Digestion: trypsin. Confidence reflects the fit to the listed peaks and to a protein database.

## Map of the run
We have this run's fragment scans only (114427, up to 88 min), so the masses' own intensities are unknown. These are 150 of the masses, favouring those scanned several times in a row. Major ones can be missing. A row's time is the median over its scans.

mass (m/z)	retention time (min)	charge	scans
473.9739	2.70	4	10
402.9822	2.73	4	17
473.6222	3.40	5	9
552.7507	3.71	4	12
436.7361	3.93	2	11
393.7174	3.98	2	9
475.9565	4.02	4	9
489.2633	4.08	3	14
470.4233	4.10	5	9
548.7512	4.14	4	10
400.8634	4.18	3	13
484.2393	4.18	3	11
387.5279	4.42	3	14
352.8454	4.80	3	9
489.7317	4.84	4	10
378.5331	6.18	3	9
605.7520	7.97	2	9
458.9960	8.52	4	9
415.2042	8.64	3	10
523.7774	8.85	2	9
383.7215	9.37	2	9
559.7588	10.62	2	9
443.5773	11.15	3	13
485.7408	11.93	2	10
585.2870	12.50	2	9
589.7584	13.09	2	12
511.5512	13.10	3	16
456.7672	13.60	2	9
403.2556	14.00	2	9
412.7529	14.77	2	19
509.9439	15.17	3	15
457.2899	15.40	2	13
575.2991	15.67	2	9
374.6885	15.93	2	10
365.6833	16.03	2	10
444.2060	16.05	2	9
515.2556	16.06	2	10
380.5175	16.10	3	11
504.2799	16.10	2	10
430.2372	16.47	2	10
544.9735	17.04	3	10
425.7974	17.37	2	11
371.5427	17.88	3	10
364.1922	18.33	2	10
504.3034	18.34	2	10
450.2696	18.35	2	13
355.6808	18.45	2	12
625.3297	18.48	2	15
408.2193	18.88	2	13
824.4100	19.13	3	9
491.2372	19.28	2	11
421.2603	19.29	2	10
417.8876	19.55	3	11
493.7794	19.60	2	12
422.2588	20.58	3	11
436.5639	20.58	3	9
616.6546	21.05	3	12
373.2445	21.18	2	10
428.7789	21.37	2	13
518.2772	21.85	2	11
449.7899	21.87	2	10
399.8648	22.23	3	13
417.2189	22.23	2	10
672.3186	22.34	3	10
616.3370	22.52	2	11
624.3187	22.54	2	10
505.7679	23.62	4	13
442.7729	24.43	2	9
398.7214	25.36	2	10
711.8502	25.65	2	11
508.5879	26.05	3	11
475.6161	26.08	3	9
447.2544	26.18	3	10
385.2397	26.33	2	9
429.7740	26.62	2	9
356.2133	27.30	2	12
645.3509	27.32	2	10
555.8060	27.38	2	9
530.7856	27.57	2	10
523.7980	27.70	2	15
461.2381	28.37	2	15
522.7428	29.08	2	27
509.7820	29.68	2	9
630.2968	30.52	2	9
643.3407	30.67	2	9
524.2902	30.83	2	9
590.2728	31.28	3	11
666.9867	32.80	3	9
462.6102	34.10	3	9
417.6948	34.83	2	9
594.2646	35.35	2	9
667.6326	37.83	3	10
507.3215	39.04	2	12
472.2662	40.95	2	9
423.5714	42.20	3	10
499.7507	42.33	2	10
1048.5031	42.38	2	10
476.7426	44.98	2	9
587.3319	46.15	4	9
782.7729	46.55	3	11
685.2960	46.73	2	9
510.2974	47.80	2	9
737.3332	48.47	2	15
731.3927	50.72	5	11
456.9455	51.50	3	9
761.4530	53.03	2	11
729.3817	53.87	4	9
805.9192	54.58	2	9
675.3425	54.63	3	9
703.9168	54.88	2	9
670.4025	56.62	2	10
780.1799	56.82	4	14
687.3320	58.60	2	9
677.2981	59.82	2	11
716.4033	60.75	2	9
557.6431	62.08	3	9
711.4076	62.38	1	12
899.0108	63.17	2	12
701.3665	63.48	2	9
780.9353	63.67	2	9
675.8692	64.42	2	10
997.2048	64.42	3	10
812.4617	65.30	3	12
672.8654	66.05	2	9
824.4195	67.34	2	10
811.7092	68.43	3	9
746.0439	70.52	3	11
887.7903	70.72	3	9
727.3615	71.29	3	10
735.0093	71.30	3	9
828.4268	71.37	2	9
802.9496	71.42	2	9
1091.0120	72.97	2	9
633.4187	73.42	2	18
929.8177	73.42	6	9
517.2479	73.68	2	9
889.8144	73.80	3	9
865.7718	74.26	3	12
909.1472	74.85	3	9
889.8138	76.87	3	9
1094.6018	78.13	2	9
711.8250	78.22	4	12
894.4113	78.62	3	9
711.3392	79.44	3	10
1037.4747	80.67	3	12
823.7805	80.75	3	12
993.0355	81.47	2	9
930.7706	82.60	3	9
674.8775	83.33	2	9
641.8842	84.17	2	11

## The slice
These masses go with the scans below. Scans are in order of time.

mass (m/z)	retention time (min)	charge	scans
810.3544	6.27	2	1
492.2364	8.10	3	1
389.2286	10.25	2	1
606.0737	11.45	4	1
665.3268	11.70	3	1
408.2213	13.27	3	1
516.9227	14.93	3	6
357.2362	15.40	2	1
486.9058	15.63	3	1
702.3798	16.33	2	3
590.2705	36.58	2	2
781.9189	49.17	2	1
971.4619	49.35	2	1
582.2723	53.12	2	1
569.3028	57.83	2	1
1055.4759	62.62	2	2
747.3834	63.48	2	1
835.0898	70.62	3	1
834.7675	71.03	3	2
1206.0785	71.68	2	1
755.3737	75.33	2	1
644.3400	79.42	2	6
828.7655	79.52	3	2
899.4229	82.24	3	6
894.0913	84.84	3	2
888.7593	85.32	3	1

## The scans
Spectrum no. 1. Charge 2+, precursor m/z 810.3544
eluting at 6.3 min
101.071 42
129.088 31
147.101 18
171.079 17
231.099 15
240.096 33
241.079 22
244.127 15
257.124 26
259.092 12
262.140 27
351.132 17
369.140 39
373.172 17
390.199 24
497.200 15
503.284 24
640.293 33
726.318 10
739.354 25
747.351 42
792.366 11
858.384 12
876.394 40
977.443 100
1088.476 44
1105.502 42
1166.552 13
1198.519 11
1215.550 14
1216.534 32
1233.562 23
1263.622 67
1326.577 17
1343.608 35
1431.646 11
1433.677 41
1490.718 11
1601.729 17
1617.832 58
Fragment ions:
m/z 262.140: y(2)
m/z 390.199: y(3)
m/z 503.284: y(4)
m/z 747.351: y(6)
m/z 876.394: y(7)
m/z 977.443: y(8)
m/z 1105.502: y(9)
m/z 1233.562: y(10)
m/z 259.092: b(2)
m/z 244.127: y(2)-H2O
m/z 373.172: y(3)-NH3
m/z 858.384: y(7)-H2O
m/z 1088.476: y(9)-NH3
m/z 1215.550: y(10)-H2O
m/z 1216.534: y(10)-NH3
m/z 1343.608: y(11)-H2O
m/z 241.079: b(2)-H2O
m/z 369.140: b(3)-H2O
m/z 497.200: b(4)-H2O
m/z 231.099: a(2)
m/z 257.124: int QQ
m/z 101.071: Imm-Q
Peptide call: EEQQQTEDELQDK
Chance of being right: 0.99

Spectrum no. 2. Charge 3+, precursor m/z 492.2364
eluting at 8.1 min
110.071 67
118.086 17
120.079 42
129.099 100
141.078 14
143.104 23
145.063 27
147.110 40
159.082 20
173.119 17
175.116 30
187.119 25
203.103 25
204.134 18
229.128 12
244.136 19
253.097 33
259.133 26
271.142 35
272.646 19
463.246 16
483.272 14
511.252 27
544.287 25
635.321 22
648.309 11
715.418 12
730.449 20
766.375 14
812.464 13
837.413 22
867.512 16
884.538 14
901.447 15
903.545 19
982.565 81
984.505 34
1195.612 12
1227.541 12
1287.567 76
Fragment ions: no assignments
Peptide call: unidentified

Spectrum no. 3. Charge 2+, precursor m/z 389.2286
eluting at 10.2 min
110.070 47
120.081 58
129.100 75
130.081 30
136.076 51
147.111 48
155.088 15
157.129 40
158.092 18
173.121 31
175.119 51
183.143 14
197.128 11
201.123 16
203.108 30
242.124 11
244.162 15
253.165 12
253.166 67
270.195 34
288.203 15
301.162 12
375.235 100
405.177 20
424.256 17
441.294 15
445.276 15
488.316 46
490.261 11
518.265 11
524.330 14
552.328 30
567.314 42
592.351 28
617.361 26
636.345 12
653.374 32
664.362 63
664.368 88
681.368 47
Fragment ions:
m/z 147.111: y(1)
m/z 567.314: y(5)
m/z 664.368: y(6)
m/z 518.265: b(5)
m/z 136.076: Imm-Y
Peptide call: LPGSYIK
Chance of being right: 0.95

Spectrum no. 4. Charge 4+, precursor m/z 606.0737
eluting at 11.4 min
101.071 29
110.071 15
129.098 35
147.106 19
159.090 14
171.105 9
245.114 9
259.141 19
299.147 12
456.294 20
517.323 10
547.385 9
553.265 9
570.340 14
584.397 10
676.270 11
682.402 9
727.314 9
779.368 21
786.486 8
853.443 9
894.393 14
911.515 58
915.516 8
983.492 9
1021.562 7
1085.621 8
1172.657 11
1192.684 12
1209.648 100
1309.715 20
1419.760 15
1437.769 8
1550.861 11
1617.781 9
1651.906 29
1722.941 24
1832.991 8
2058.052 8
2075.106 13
Fragment ions:
m/z 915.516: y(8)
m/z 1085.621: y(10)
m/z 1172.657: y(11)
m/z 1309.715: y(12)
m/z 1437.769: y(13)
m/z 1550.861: y(14)
m/z 1651.906: y(15)
m/z 1722.941: y(16)
m/z 983.492: b(18)^2
m/z 1419.760: y(13)-H2O
m/z 1832.991: y(17)-H2O
m/z 2075.106: y(19)-H2O
m/z 101.071: a(1)
m/z 110.071: Imm-H
Peptide call: QTVQNQATLQHSGLESDKPLVK
Chance of being right: 0.90

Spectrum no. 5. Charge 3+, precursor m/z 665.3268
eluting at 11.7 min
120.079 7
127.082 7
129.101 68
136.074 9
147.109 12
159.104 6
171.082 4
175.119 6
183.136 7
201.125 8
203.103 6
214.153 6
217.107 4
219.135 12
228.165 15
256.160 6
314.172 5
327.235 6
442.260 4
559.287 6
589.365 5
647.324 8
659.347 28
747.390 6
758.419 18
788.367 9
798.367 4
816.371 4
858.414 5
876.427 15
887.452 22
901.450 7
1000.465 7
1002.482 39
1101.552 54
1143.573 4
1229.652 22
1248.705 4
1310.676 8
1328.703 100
Fragment ions:
m/z 747.390: y(6)
m/z 876.427: y(7)
m/z 129.101: y(1)-H2O
m/z 858.414: y(7)-H2O
m/z 1143.573: y(10)-NH3
m/z 816.371: b(7)-NH3
m/z 1000.465: b(9)-H2O
m/z 214.153: a(2)
m/z 120.079: Imm-F
m/z 136.074: Imm-Y
Peptide call: QLYGHSFANVEEDKEVK selected as M+1
Chance of being right: 0.60

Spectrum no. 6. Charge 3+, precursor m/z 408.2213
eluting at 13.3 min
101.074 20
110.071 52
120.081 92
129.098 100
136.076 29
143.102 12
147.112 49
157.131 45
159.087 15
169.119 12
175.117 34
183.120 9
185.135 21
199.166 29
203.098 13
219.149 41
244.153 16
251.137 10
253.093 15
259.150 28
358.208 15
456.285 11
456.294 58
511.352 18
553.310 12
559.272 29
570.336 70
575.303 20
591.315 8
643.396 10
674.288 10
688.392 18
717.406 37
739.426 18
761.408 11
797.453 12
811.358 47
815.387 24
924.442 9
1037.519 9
Fragment ions:
m/z 147.112: y(1)
m/z 559.272: y(5)
m/z 674.288: y(6)
m/z 811.358: y(7)
m/z 924.442: y(8)
m/z 1037.519: y(9)
m/z 157.131: a(2)
m/z 110.071: Imm-H
Peptide call: ALLIHDPEADK selected as M+1
Chance of being right: 0.99

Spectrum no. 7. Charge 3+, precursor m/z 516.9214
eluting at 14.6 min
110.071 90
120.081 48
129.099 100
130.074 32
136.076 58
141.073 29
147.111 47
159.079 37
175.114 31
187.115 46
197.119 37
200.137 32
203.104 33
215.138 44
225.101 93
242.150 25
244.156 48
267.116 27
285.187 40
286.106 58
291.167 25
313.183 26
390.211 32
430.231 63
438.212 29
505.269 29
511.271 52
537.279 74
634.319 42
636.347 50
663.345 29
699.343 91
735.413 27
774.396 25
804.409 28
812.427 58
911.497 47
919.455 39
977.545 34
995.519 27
Fragment ions:
m/z 390.211: y(4)
m/z 215.138: a(2)
m/z 110.071: Imm-H
m/z 136.076: Imm-Y
Peptide call: LESEHAVYMVASGR
Chance of being right: 0.60
Probably co-isolated: SHVNVVVIGHVDSGK/3 at m/z 516.28, with y(1) 147.111, y(3) 291.167, b(4) 438.212, b(5) 537.279, b(6) 636.347, y(7) 699.343, b(7) 735.413, y(8) 812.427, y(9) 911.497

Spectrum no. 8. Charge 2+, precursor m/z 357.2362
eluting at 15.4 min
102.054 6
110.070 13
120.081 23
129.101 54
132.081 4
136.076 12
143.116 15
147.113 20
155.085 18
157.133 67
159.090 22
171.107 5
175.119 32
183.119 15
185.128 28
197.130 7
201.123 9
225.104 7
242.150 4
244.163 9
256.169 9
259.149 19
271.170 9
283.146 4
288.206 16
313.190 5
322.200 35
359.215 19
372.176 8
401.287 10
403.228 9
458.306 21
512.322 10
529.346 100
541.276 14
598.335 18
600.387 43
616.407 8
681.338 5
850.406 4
Fragment ions:
m/z 175.119: y(1)
m/z 288.206: y(2)
m/z 401.287: y(3)
m/z 529.346: y(5)
m/z 600.387: y(6)
m/z 185.128: b(2)
m/z 242.150: b(3)
m/z 313.190: b(4)
m/z 512.322: y(5)-NH3
m/z 157.133: a(2)
Peptide call: IAGALLR
Chance of being right: 0.40
Close rivals: ALAVAIR [0.30]; LAAAVLR [0.05]; IAAGIIR [0.05]
The fragments do not clearly separate these candidates.

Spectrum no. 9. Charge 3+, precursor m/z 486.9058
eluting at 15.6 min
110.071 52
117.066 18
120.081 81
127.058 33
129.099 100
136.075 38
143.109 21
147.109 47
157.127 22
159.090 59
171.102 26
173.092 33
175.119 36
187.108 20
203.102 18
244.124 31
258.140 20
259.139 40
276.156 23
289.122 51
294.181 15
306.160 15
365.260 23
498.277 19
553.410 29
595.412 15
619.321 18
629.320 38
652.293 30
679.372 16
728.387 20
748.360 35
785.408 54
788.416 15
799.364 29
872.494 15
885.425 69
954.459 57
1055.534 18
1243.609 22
Fragment ions:
m/z 175.119: y(1)
m/z 306.160: y(2)
m/z 619.321: y(5)
m/z 748.360: y(6)
m/z 885.425: y(7)
m/z 1055.534: y(9)
m/z 1243.609: y(11)
m/z 117.066: a(2)
m/z 110.071: Imm-H
Peptide call: SGASTGIHEALEMR
Chance of being right: 0.99

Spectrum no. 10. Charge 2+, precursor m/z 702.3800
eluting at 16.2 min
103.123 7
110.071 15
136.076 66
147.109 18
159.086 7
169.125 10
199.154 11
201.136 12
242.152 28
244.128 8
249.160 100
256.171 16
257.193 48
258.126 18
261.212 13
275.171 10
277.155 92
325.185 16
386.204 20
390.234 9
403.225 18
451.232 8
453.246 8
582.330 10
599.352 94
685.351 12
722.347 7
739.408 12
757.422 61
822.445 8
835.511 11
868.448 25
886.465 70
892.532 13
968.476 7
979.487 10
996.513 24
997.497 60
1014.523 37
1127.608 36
Fragment ions:
m/z 275.171: y(2)
m/z 599.352: y(5)
m/z 757.422: y(7)
m/z 886.465: y(8)
m/z 1014.523: y(9)
m/z 1127.608: y(10)
m/z 277.155: b(2)
m/z 386.204: y(3)-NH3
m/z 582.330: y(5)-NH3
m/z 739.408: y(7)-H2O
m/z 868.448: y(8)-H2O
m/z 996.513: y(9)-H2O
m/z 997.497: y(9)-NH3
m/z 249.160: a(2)
m/z 242.152: int IQ
m/z 325.185: int PVQ
m/z 453.246: int PVQQ
m/z 136.076: Imm-Y
Peptide call: YLIQEGTPVQQK
Chance of being right: 0.99

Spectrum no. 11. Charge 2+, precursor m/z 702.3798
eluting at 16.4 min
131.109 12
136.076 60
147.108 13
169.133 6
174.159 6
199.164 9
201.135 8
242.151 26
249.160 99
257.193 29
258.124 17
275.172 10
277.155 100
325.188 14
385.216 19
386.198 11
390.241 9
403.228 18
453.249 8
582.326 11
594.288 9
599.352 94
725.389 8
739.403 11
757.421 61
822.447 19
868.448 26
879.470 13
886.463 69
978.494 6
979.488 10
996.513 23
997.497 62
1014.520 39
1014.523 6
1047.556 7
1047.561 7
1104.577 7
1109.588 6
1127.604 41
The same precursor as scan 10 and at about the same time. Recurring here: that scan's b(2), y(2), y(5), y(7), y(8), y(9) and y(10).
Fragment ions:
m/z 275.172: y(2)
m/z 403.228: y(3)
m/z 599.352: y(5)
m/z 757.421: y(7)
m/z 886.463: y(8)
m/z 1014.520: y(9)
m/z 1127.604: y(10)
m/z 277.155: b(2)
m/z 390.241: b(3)
m/z 385.216: y(3)-H2O
m/z 582.326: y(5)-NH3
m/z 739.403: y(7)-H2O
m/z 868.448: y(8)-H2O
m/z 996.513: y(9)-H2O
m/z 997.497: y(9)-NH3
m/z 1109.588: y(10)-H2O
m/z 249.160: a(2)
m/z 242.151: int IQ
m/z 325.188: int PVQ
m/z 453.249: int PVQQ
m/z 136.076: Imm-Y
Peptide call: YLIQEGTPVQQK
Chance of being right: 0.99

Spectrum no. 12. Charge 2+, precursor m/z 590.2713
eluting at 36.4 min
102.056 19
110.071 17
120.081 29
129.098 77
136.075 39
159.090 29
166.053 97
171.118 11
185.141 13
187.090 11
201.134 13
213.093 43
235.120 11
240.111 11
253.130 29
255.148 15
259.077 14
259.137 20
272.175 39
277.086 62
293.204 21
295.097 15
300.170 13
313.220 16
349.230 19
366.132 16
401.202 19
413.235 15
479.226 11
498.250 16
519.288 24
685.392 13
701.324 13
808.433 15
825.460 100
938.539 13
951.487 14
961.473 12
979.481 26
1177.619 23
Fragment ions:
m/z 166.053: y(1)
m/z 295.097: y(2)
m/z 366.132: y(3)
m/z 300.170: b(2)
m/z 701.324: b(6)
m/z 277.086: y(2)-H2O
m/z 272.175: a(2)
m/z 102.056: Imm-E
m/z 159.090: Imm-W
Peptide call: WLSGEQLAEM[+15.9949]
Chance of being right: 0.99

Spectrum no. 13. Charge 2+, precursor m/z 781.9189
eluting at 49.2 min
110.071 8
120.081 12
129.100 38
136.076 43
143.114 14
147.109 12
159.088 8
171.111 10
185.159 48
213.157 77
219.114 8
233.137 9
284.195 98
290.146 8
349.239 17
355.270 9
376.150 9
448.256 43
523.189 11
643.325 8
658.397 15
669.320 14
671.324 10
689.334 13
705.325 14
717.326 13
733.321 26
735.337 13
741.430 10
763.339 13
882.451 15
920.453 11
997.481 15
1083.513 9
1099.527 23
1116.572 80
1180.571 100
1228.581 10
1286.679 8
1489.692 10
Fragment ions:
m/z 448.256: y(4)
m/z 658.397: y(6)
m/z 920.453: y(8)
m/z 1083.513: y(9)
m/z 1180.571: y(10)
m/z 213.157: b(2)
m/z 284.195: b(3)
m/z 741.430: y(7)-CH4SO
m/z 1116.572: y(10)-CH4SO
m/z 1286.679: y(12)-CH4SO
m/z 376.150: int PYD
m/z 523.189: int PYDM[+15.9949]
m/z 733.321: int PYDM[+15.9949]PI
m/z 120.081: Imm-F
m/z 136.076: Imm-Y
Peptide call: VIAVPYDM[+15.9949]PIPGFK
Chance of being right: 0.99

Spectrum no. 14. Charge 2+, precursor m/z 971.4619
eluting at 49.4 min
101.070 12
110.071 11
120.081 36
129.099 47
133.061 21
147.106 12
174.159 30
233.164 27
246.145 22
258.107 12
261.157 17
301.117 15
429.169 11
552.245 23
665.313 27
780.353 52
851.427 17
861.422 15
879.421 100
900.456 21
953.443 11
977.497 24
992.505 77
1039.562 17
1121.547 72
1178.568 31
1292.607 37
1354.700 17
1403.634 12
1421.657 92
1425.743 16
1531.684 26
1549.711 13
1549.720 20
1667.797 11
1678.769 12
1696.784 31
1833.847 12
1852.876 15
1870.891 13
Fragment ions: no assignments
Peptide call: no peptide assigned

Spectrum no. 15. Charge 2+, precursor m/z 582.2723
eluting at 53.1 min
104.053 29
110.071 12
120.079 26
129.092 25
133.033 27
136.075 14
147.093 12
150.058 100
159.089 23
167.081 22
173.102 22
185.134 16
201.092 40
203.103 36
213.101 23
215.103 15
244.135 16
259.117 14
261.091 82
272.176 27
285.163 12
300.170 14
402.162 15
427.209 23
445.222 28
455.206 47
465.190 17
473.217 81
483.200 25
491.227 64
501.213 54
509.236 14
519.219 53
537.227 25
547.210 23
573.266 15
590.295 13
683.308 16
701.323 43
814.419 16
Relative to scan 12, the neutral mass is about 16.00 Da lighter. Shared peaks include scan 12's b(2) and b(6). Moved by the same mass: that scan's y(1) to 150.058.
Fragment ions:
m/z 150.058: y(1)
m/z 300.170: b(2)
m/z 573.266: b(5)
m/z 701.323: b(6)
m/z 261.091: y(2)-H2O
m/z 683.308: b(6)-H2O
m/z 272.176: a(2)
m/z 402.162: int SGEQ
m/z 104.053: Imm-M
m/z 159.089: Imm-W
Peptide call: WLSGEQLAEM
Chance of being right: 0.99

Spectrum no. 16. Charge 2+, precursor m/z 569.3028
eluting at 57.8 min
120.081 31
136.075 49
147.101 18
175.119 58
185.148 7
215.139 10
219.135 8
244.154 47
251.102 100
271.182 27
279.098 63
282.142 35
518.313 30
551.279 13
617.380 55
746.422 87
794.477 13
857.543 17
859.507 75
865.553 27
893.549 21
Fragment ions:
m/z 175.119: y(1)
m/z 518.313: y(4)
m/z 617.380: y(5)
m/z 746.422: y(6)
m/z 859.507: y(7)
m/z 279.098: b(2)
m/z 251.102: a(2)
m/z 136.075: Imm-Y
Peptide call: DYLEVLVMR
Chance of being right: 0.99

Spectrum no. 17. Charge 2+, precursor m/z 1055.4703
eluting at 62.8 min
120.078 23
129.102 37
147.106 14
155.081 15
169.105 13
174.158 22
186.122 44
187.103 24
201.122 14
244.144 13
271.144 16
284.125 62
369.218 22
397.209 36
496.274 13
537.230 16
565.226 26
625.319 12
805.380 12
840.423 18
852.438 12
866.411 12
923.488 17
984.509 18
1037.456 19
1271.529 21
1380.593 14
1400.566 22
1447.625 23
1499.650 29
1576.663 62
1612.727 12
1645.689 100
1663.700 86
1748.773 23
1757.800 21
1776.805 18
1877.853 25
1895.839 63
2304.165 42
Fragment ions: no assignments
Peptide call: not identified

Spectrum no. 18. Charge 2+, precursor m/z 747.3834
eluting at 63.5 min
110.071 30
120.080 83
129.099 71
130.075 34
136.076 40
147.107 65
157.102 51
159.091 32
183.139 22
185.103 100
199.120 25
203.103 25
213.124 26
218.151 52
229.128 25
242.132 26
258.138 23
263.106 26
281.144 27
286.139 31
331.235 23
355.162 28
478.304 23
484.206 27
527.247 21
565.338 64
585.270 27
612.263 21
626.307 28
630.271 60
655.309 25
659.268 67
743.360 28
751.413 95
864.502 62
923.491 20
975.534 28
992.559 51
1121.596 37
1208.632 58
Fragment ions:
m/z 218.151: y(2)
m/z 331.235: y(3)
m/z 478.304: y(4)
m/z 565.338: y(5)
m/z 751.413: y(6)
m/z 864.502: y(7)
m/z 992.559: y(8)
m/z 1121.596: y(9)
m/z 1208.632: y(10)
m/z 286.139: b(3)
m/z 630.271: b(6)
m/z 743.360: b(7)
m/z 975.534: y(8)-NH3
m/z 355.162: b(4)-H2O
m/z 484.206: b(5)-H2O
m/z 612.263: b(6)-H2O
m/z 120.080: Imm-F
m/z 159.091: Imm-W
Peptide call: [+26.0157]-TGTSEQLWSFIAK
Chance of being right: 0.80

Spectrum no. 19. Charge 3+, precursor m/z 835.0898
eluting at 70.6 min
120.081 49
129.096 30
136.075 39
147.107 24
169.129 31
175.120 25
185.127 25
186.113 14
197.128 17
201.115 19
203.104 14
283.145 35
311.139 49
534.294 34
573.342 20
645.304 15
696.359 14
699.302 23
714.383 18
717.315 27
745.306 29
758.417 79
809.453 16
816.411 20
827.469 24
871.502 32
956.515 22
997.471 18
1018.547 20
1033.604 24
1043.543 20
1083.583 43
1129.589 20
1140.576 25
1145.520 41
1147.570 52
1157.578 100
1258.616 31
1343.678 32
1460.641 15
Fragment ions:
m/z 175.120: y(1)
m/z 573.342: y(5)
m/z 758.417: y(7)
m/z 871.502: y(8)
m/z 1018.547: y(9)
m/z 1147.570: y(10)
m/z 1343.678: y(12)
m/z 714.383: b(6)
m/z 827.469: b(7)
m/z 956.515: b(8)
m/z 1043.543: b(9)
m/z 1157.578: b(10)
m/z 1083.583: y(10)-CH4SO
m/z 1129.589: y(10)-H2O
m/z 696.359: b(6)-H2O
m/z 809.453: b(7)-H2O
m/z 1140.576: b(10)-NH3
m/z 197.128: int PV
Peptide call: ESLRDIIESNPVEM[+15.9949]LGQGIIDR selected as M+3
Chance of being right: 0.60
Close rivals: ESLRDIIESN[+0.9840]PVEM[+15.9949]LGQGIIDR selected as M+2 [0.25]
A deamidated peptide is hard to tell from a heavier isotope of the unmodified one.

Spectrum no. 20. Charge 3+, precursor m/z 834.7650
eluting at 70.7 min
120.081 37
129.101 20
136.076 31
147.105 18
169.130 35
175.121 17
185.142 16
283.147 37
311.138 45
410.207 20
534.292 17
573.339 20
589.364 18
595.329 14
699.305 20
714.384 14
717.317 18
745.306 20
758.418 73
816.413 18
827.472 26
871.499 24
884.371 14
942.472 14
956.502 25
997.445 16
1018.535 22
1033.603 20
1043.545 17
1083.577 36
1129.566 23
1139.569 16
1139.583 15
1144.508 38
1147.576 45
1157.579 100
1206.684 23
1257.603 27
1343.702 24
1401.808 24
Fragment ions:
m/z 175.121: y(1)
m/z 573.339: y(5)
m/z 758.418: y(7)
m/z 871.499: y(8)
m/z 1018.535: y(9)
m/z 1147.576: y(10)
m/z 1343.702: y(12)
m/z 714.384: b(6)
m/z 827.472: b(7)
m/z 956.502: b(8)
m/z 1043.545: b(9)
m/z 1157.579: b(10)
m/z 1083.577: y(10)-CH4SO
m/z 1129.566: y(10)-H2O
m/z 1139.569: b(10)-H2O
Peptide call: ESLRDIIESNPVEM[+15.9949]LGQGIIDR selected as M+2
Chance of being right: 0.99

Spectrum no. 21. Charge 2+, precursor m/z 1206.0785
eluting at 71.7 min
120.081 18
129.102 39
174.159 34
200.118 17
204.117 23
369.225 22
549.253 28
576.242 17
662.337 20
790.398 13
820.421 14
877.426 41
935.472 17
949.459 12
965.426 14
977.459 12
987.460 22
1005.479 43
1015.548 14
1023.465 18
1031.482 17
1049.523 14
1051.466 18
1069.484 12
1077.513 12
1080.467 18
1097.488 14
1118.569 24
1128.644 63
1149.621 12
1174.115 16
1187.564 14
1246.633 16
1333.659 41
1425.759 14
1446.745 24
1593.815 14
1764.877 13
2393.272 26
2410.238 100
Fragment ions:
m/z 549.253: y(5)
m/z 662.337: y(6)
m/z 790.398: y(7)
m/z 877.426: y(8)
m/z 1005.479: y(9)
m/z 1118.569: y(10)
m/z 1246.633: y(11)
m/z 1333.659: y(12)
m/z 1446.745: y(13)
m/z 1593.815: y(14)
m/z 1764.877: y(16)
m/z 576.242: b(5)
m/z 129.102: y(1)-H2O
m/z 120.081: Imm-F
Peptide call: FDQNAAGNFLSQIQSQLSEEGK
Chance of being right: 0.99

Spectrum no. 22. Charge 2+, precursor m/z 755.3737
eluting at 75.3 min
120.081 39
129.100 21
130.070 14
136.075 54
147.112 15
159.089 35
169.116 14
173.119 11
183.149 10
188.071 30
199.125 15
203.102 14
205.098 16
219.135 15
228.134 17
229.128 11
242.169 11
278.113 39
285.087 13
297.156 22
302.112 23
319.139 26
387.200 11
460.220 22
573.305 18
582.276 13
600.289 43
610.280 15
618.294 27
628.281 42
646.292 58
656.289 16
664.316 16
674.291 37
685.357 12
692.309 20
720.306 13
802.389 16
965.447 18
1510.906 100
Fragment ions:
m/z 205.098: y(1)
m/z 319.139: y(2)
m/z 278.113: b(2)
m/z 802.389: b(7)
m/z 965.447: b(8)
m/z 302.112: y(2)-NH3
m/z 297.156: int PAQ
m/z 460.220: int PAQY
m/z 573.305: int PAQYL
m/z 136.075: Imm-Y
m/z 159.089: Imm-W
Peptide call: YNVEPAQYLINW
Chance of being right: 0.85

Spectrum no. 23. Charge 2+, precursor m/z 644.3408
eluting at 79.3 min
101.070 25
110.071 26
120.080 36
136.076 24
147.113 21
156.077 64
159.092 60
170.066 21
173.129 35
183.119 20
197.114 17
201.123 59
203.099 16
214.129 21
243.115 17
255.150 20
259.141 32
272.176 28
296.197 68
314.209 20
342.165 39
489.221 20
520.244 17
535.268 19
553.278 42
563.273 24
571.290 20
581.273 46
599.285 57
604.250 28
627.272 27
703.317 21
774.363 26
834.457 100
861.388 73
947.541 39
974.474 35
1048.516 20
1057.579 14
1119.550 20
Fragment ions:
m/z 156.077: y(1)
m/z 489.221: y(3)
m/z 604.250: y(4)
m/z 703.317: y(5)
m/z 774.363: y(6)
m/z 861.388: y(7)
m/z 974.474: y(8)
m/z 201.123: b(2)
m/z 314.209: b(3)
m/z 535.268: y(9)-H2O^2
m/z 296.197: b(3)-H2O
m/z 173.129: a(2)
m/z 110.071: Imm-H
m/z 120.080: Imm-F
m/z 159.092: Imm-W
Peptide call: ISLLSAVDFWH
Chance of being right: 0.99

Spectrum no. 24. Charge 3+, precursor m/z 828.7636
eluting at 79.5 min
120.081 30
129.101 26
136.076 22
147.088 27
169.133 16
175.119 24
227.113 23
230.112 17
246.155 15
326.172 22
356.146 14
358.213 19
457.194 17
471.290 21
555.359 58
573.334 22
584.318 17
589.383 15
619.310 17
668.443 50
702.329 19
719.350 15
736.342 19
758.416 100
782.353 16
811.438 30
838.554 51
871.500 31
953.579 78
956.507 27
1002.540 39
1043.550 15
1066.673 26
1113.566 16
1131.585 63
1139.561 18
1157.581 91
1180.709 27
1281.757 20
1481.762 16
Fragment ions:
m/z 175.119: y(1)
m/z 573.334: y(5)
m/z 758.416: y(7)
m/z 871.500: y(8)
m/z 1002.540: y(9)
m/z 1131.585: y(10)
m/z 956.507: b(8)
m/z 1157.581: b(10)
m/z 1113.566: y(10)-H2O
m/z 1139.561: b(10)-H2O
m/z 619.310: b(11)-NH3^2
m/z 326.172: int PVE
Peptide call: ESLRDIIESNPVEMLGQGIIDR
Chance of being right: 0.90

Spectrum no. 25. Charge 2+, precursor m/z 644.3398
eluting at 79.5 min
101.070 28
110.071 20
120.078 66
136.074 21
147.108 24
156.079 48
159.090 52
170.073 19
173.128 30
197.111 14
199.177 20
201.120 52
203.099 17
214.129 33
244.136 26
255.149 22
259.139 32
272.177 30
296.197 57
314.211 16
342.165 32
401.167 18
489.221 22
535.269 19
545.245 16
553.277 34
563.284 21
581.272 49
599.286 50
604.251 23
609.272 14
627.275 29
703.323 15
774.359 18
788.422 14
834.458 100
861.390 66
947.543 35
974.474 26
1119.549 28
Same precursor as scan 23 and at about the same time. Shared peaks include that scan's b(3), y(1), y(3), y(4), y(5), y(6), y(7) and y(8).
Fragment ions:
m/z 156.079: y(1)
m/z 489.221: y(3)
m/z 604.251: y(4)
m/z 703.323: y(5)
m/z 774.359: y(6)
m/z 861.390: y(7)
m/z 974.474: y(8)
m/z 201.120: b(2)
m/z 314.211: b(3)
m/z 535.269: y(9)-H2O^2
m/z 296.197: b(3)-H2O
m/z 173.128: a(2)
m/z 110.071: Imm-H
m/z 120.078: Imm-F
m/z 159.090: Imm-W
Peptide call: ISLLSAVDFWH
Chance of being right: 0.99

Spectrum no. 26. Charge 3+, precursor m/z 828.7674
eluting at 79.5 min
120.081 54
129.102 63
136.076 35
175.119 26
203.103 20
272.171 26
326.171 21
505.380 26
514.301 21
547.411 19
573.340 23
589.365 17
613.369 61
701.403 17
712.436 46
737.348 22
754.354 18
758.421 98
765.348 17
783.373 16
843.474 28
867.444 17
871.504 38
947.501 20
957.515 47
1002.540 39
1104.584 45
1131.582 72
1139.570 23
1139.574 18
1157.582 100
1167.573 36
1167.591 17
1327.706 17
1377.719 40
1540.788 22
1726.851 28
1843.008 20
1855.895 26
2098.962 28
Same precursor as scan 24 and at about the same time. The peaks in common include that scan's b(10), y(1), y(5), y(7), y(8), y(9) and y(10).
Fragment ions:
m/z 175.119: y(1)
m/z 573.340: y(5)
m/z 701.403: y(6)
m/z 758.421: y(7)
m/z 871.504: y(8)
m/z 1002.540: y(9)
m/z 1131.582: y(10)
m/z 1327.706: y(12)
m/z 1157.582: b(10)
m/z 1726.851: b(15)
m/z 1139.570: b(10)-H2O
m/z 326.171: int PVE
Peptide call: ESLRDIIESNPVEMLGQGIIDR
Chance of being right: 0.90
Probably co-isolated: DGKPVSAFHDIPLYADEANGIFNMVVEIPR/4 at m/z 829.42, with y(2) 272.171, y(4) 514.301, y(5) 613.369, y(6) 712.436, y(7) 843.474, y(8) 957.515, y(9) 1104.584, b(11) 1167.573, b(13) 1377.719, b(14) 1540.788, b(17) 1855.895

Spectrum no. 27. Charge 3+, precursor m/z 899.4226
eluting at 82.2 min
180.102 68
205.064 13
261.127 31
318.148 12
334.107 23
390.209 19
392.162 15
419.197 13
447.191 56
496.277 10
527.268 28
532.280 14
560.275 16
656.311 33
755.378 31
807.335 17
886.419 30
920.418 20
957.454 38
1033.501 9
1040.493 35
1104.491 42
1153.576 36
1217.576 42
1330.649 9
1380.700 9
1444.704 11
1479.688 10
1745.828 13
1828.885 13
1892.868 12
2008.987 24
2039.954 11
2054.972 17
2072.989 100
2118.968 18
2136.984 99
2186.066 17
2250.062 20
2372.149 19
Fragment ions:
m/z 390.209: y(4)
m/z 527.268: y(5)
m/z 656.311: y(6)
m/z 755.378: y(7)
m/z 886.419: y(8)
m/z 957.454: y(9)
m/z 1104.491: y(10)
m/z 1217.576: y(11)
m/z 1330.649: y(12)
m/z 1444.704: y(13)
m/z 1745.828: y(16)
m/z 1479.688: b(13)
m/z 1040.493: y(10)-CH4SO
m/z 1153.576: y(11)-CH4SO
m/z 1380.700: y(13)-CH4SO
Peptide call: IMGELPFM[+31.9898]ATENIIM[+15.9949]AMVEHGASR
Chance of being right: 0.20
Close rivals: IM[+31.9898]GELPFMATENIIM[+15.9949]AMVEHGASR [0.15]
The site of the modification is ambiguous.

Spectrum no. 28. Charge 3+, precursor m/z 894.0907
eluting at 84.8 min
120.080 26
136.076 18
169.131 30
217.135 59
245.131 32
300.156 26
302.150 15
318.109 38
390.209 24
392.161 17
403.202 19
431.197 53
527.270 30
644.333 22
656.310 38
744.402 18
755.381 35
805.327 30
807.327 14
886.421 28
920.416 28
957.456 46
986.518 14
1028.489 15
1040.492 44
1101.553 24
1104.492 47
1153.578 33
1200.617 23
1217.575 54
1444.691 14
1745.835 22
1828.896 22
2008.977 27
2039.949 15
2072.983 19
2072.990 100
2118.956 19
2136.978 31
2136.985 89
Fragment ions:
m/z 390.209: y(4)
m/z 527.270: y(5)
m/z 656.310: y(6)
m/z 755.381: y(7)
m/z 886.421: y(8)
m/z 957.456: y(9)
m/z 1104.492: y(10)
m/z 1217.575: y(11)
m/z 1444.691: y(13)
m/z 1745.835: y(16)
m/z 2039.949: y(18)
m/z 2136.985: y(19)
m/z 245.131: b(2)
m/z 302.150: b(3)
m/z 431.197: b(4)
m/z 1040.492: y(10)-CH4SO
m/z 1153.578: y(11)-CH4SO
m/z 2072.990: y(19)-CH4SO
m/z 2118.956: y(19)-H2O
m/z 2136.978: b(19)-NH3
m/z 217.135: a(2)
m/z 403.202: a(4)
m/z 300.156: int GEL
m/z 318.109: int MGE
m/z 392.161: int PFM[+15.9949]
m/z 120.080: Imm-F
Peptide call: IMGELPFM[+15.9949]ATENIIM[+15.9949]AMVEHGASR
Chance of being right: 0.99

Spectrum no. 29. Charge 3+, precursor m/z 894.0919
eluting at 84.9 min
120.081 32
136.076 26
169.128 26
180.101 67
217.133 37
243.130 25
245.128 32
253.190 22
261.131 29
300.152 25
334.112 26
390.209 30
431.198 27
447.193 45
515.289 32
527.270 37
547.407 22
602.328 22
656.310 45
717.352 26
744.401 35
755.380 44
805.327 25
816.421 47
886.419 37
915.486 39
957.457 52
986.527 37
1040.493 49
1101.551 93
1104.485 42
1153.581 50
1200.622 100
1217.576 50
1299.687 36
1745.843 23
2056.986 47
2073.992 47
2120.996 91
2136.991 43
The same precursor as scan 28 and at about the same time. A modification may sit on another residue here, which would move the fragments between the two sites. The peaks in common include scan 28's y(5), y(6), y(7), y(8), y(9), y(10), y(11) and y(16).
Fragment ions:
m/z 390.209: y(4)
m/z 527.270: y(5)
m/z 656.310: y(6)
m/z 755.380: y(7)
m/z 886.419: y(8)
m/z 957.457: y(9)
m/z 1104.485: y(10)
m/z 1217.576: y(11)
m/z 1745.843: y(16)
m/z 2120.996: y(19)
m/z 261.131: b(2)
m/z 447.193: b(4)
m/z 245.128: y(2)-NH3
m/z 1040.493: y(10)-CH4SO
m/z 1153.581: y(11)-CH4SO
m/z 2056.986: y(19)-CH4SO
m/z 2136.991: b(19)-NH3
m/z 431.198: int AMVE
m/z 120.081: Imm-F
Peptide call: IM[+15.9949]GELPFMATENIIM[+15.9949]AMVEHGASR
Chance of being right: 0.60
Close rivals: IMGELPFM[+15.9949]ATENIIM[+15.9949]AMVEHGASR [0.40]
The site of the modification is ambiguous.

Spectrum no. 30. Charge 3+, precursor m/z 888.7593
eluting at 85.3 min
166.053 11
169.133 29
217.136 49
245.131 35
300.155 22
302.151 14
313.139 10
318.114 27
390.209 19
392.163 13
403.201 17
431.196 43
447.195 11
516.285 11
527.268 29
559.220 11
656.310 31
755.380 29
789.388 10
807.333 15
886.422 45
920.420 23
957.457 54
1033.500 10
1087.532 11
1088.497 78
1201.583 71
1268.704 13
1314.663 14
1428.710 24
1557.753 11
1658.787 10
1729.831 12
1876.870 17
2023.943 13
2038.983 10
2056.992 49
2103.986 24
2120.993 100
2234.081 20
Relative to scan 28, the neutral mass is about 15.99 Da lighter. Recurring here: that scan's b(3), b(4), y(4), y(5), y(6), y(7), y(8) and y(9). Moved by the same mass: scan 28's y(10) to 1088.497, y(11) to 1201.583, y(13) to 1428.710, y(16) to 1729.831, y(18) to 2023.943.
Fragment ions:
m/z 390.209: y(4)
m/z 527.268: y(5)
m/z 656.310: y(6)
m/z 755.380: y(7)
m/z 886.422: y(8)
m/z 957.457: y(9)
m/z 1088.497: y(10)
m/z 1201.583: y(11)
m/z 1314.663: y(12)
m/z 1428.710: y(13)
m/z 1557.753: y(14)
m/z 1658.787: y(15)
m/z 1729.831: y(16)
m/z 1876.870: y(17)
m/z 2023.943: y(18)
m/z 2120.993: y(19)
m/z 2234.081: y(20)
m/z 245.131: b(2)
m/z 302.151: b(3)
m/z 431.196: b(4)
m/z 2056.992: y(19)-CH4SO
m/z 217.136: a(2)
m/z 403.201: a(4)
m/z 300.155: int GEL
m/z 318.114: int MGE
m/z 392.163: int PFM[+15.9949]
Peptide call: IMGELPFM[+15.9949]ATENIIMAMVEHGASR
Chance of being right: 0.99

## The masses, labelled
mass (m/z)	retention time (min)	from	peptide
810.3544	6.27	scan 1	EEQQQTEDELQDK
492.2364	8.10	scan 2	not assigned
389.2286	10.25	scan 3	LPGSYIK
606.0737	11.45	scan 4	QTVQNQATLQHSGLESDKPLVK
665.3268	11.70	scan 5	QLYGHSFANVEEDKEVK selected as M+1 (uncertain)
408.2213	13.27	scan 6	ALLIHDPEADK selected as M+1
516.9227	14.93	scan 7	LESEHAVYMVASGR (uncertain)
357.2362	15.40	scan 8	IAGALLR (only a guess)
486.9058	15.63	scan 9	SGASTGIHEALEMR
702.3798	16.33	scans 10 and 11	YLIQEGTPVQQK
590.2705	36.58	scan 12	WLSGEQLAEM[+15.9949]
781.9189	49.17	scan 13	VIAVPYDM[+15.9949]PIPGFK
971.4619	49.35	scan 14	not assigned
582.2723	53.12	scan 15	WLSGEQLAEM
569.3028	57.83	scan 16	DYLEVLVMR
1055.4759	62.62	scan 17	not assigned
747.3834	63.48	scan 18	[+26.0157]-TGTSEQLWSFIAK (uncertain)
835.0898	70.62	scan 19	ESLRDIIESNPVEM[+15.9949]LGQGIIDR selected as M+3 (uncertain)
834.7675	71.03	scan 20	ESLRDIIESNPVEM[+15.9949]LGQGIIDR selected as M+2
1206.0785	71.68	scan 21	FDQNAAGNFLSQIQSQLSEEGK
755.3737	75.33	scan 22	YNVEPAQYLINW
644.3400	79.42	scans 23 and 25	ISLLSAVDFWH
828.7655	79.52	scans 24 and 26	ESLRDIIESNPVEMLGQGIIDR
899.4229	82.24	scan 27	IMGELPFM[+31.9898]ATENIIM[+15.9949]AMVEHGASR (only a guess)
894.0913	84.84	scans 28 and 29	IMGELPFM[+15.9949]ATENIIM[+15.9949]AMVEHGASR
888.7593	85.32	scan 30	IMGELPFM[+15.9949]ATENIIMAMVEHGASR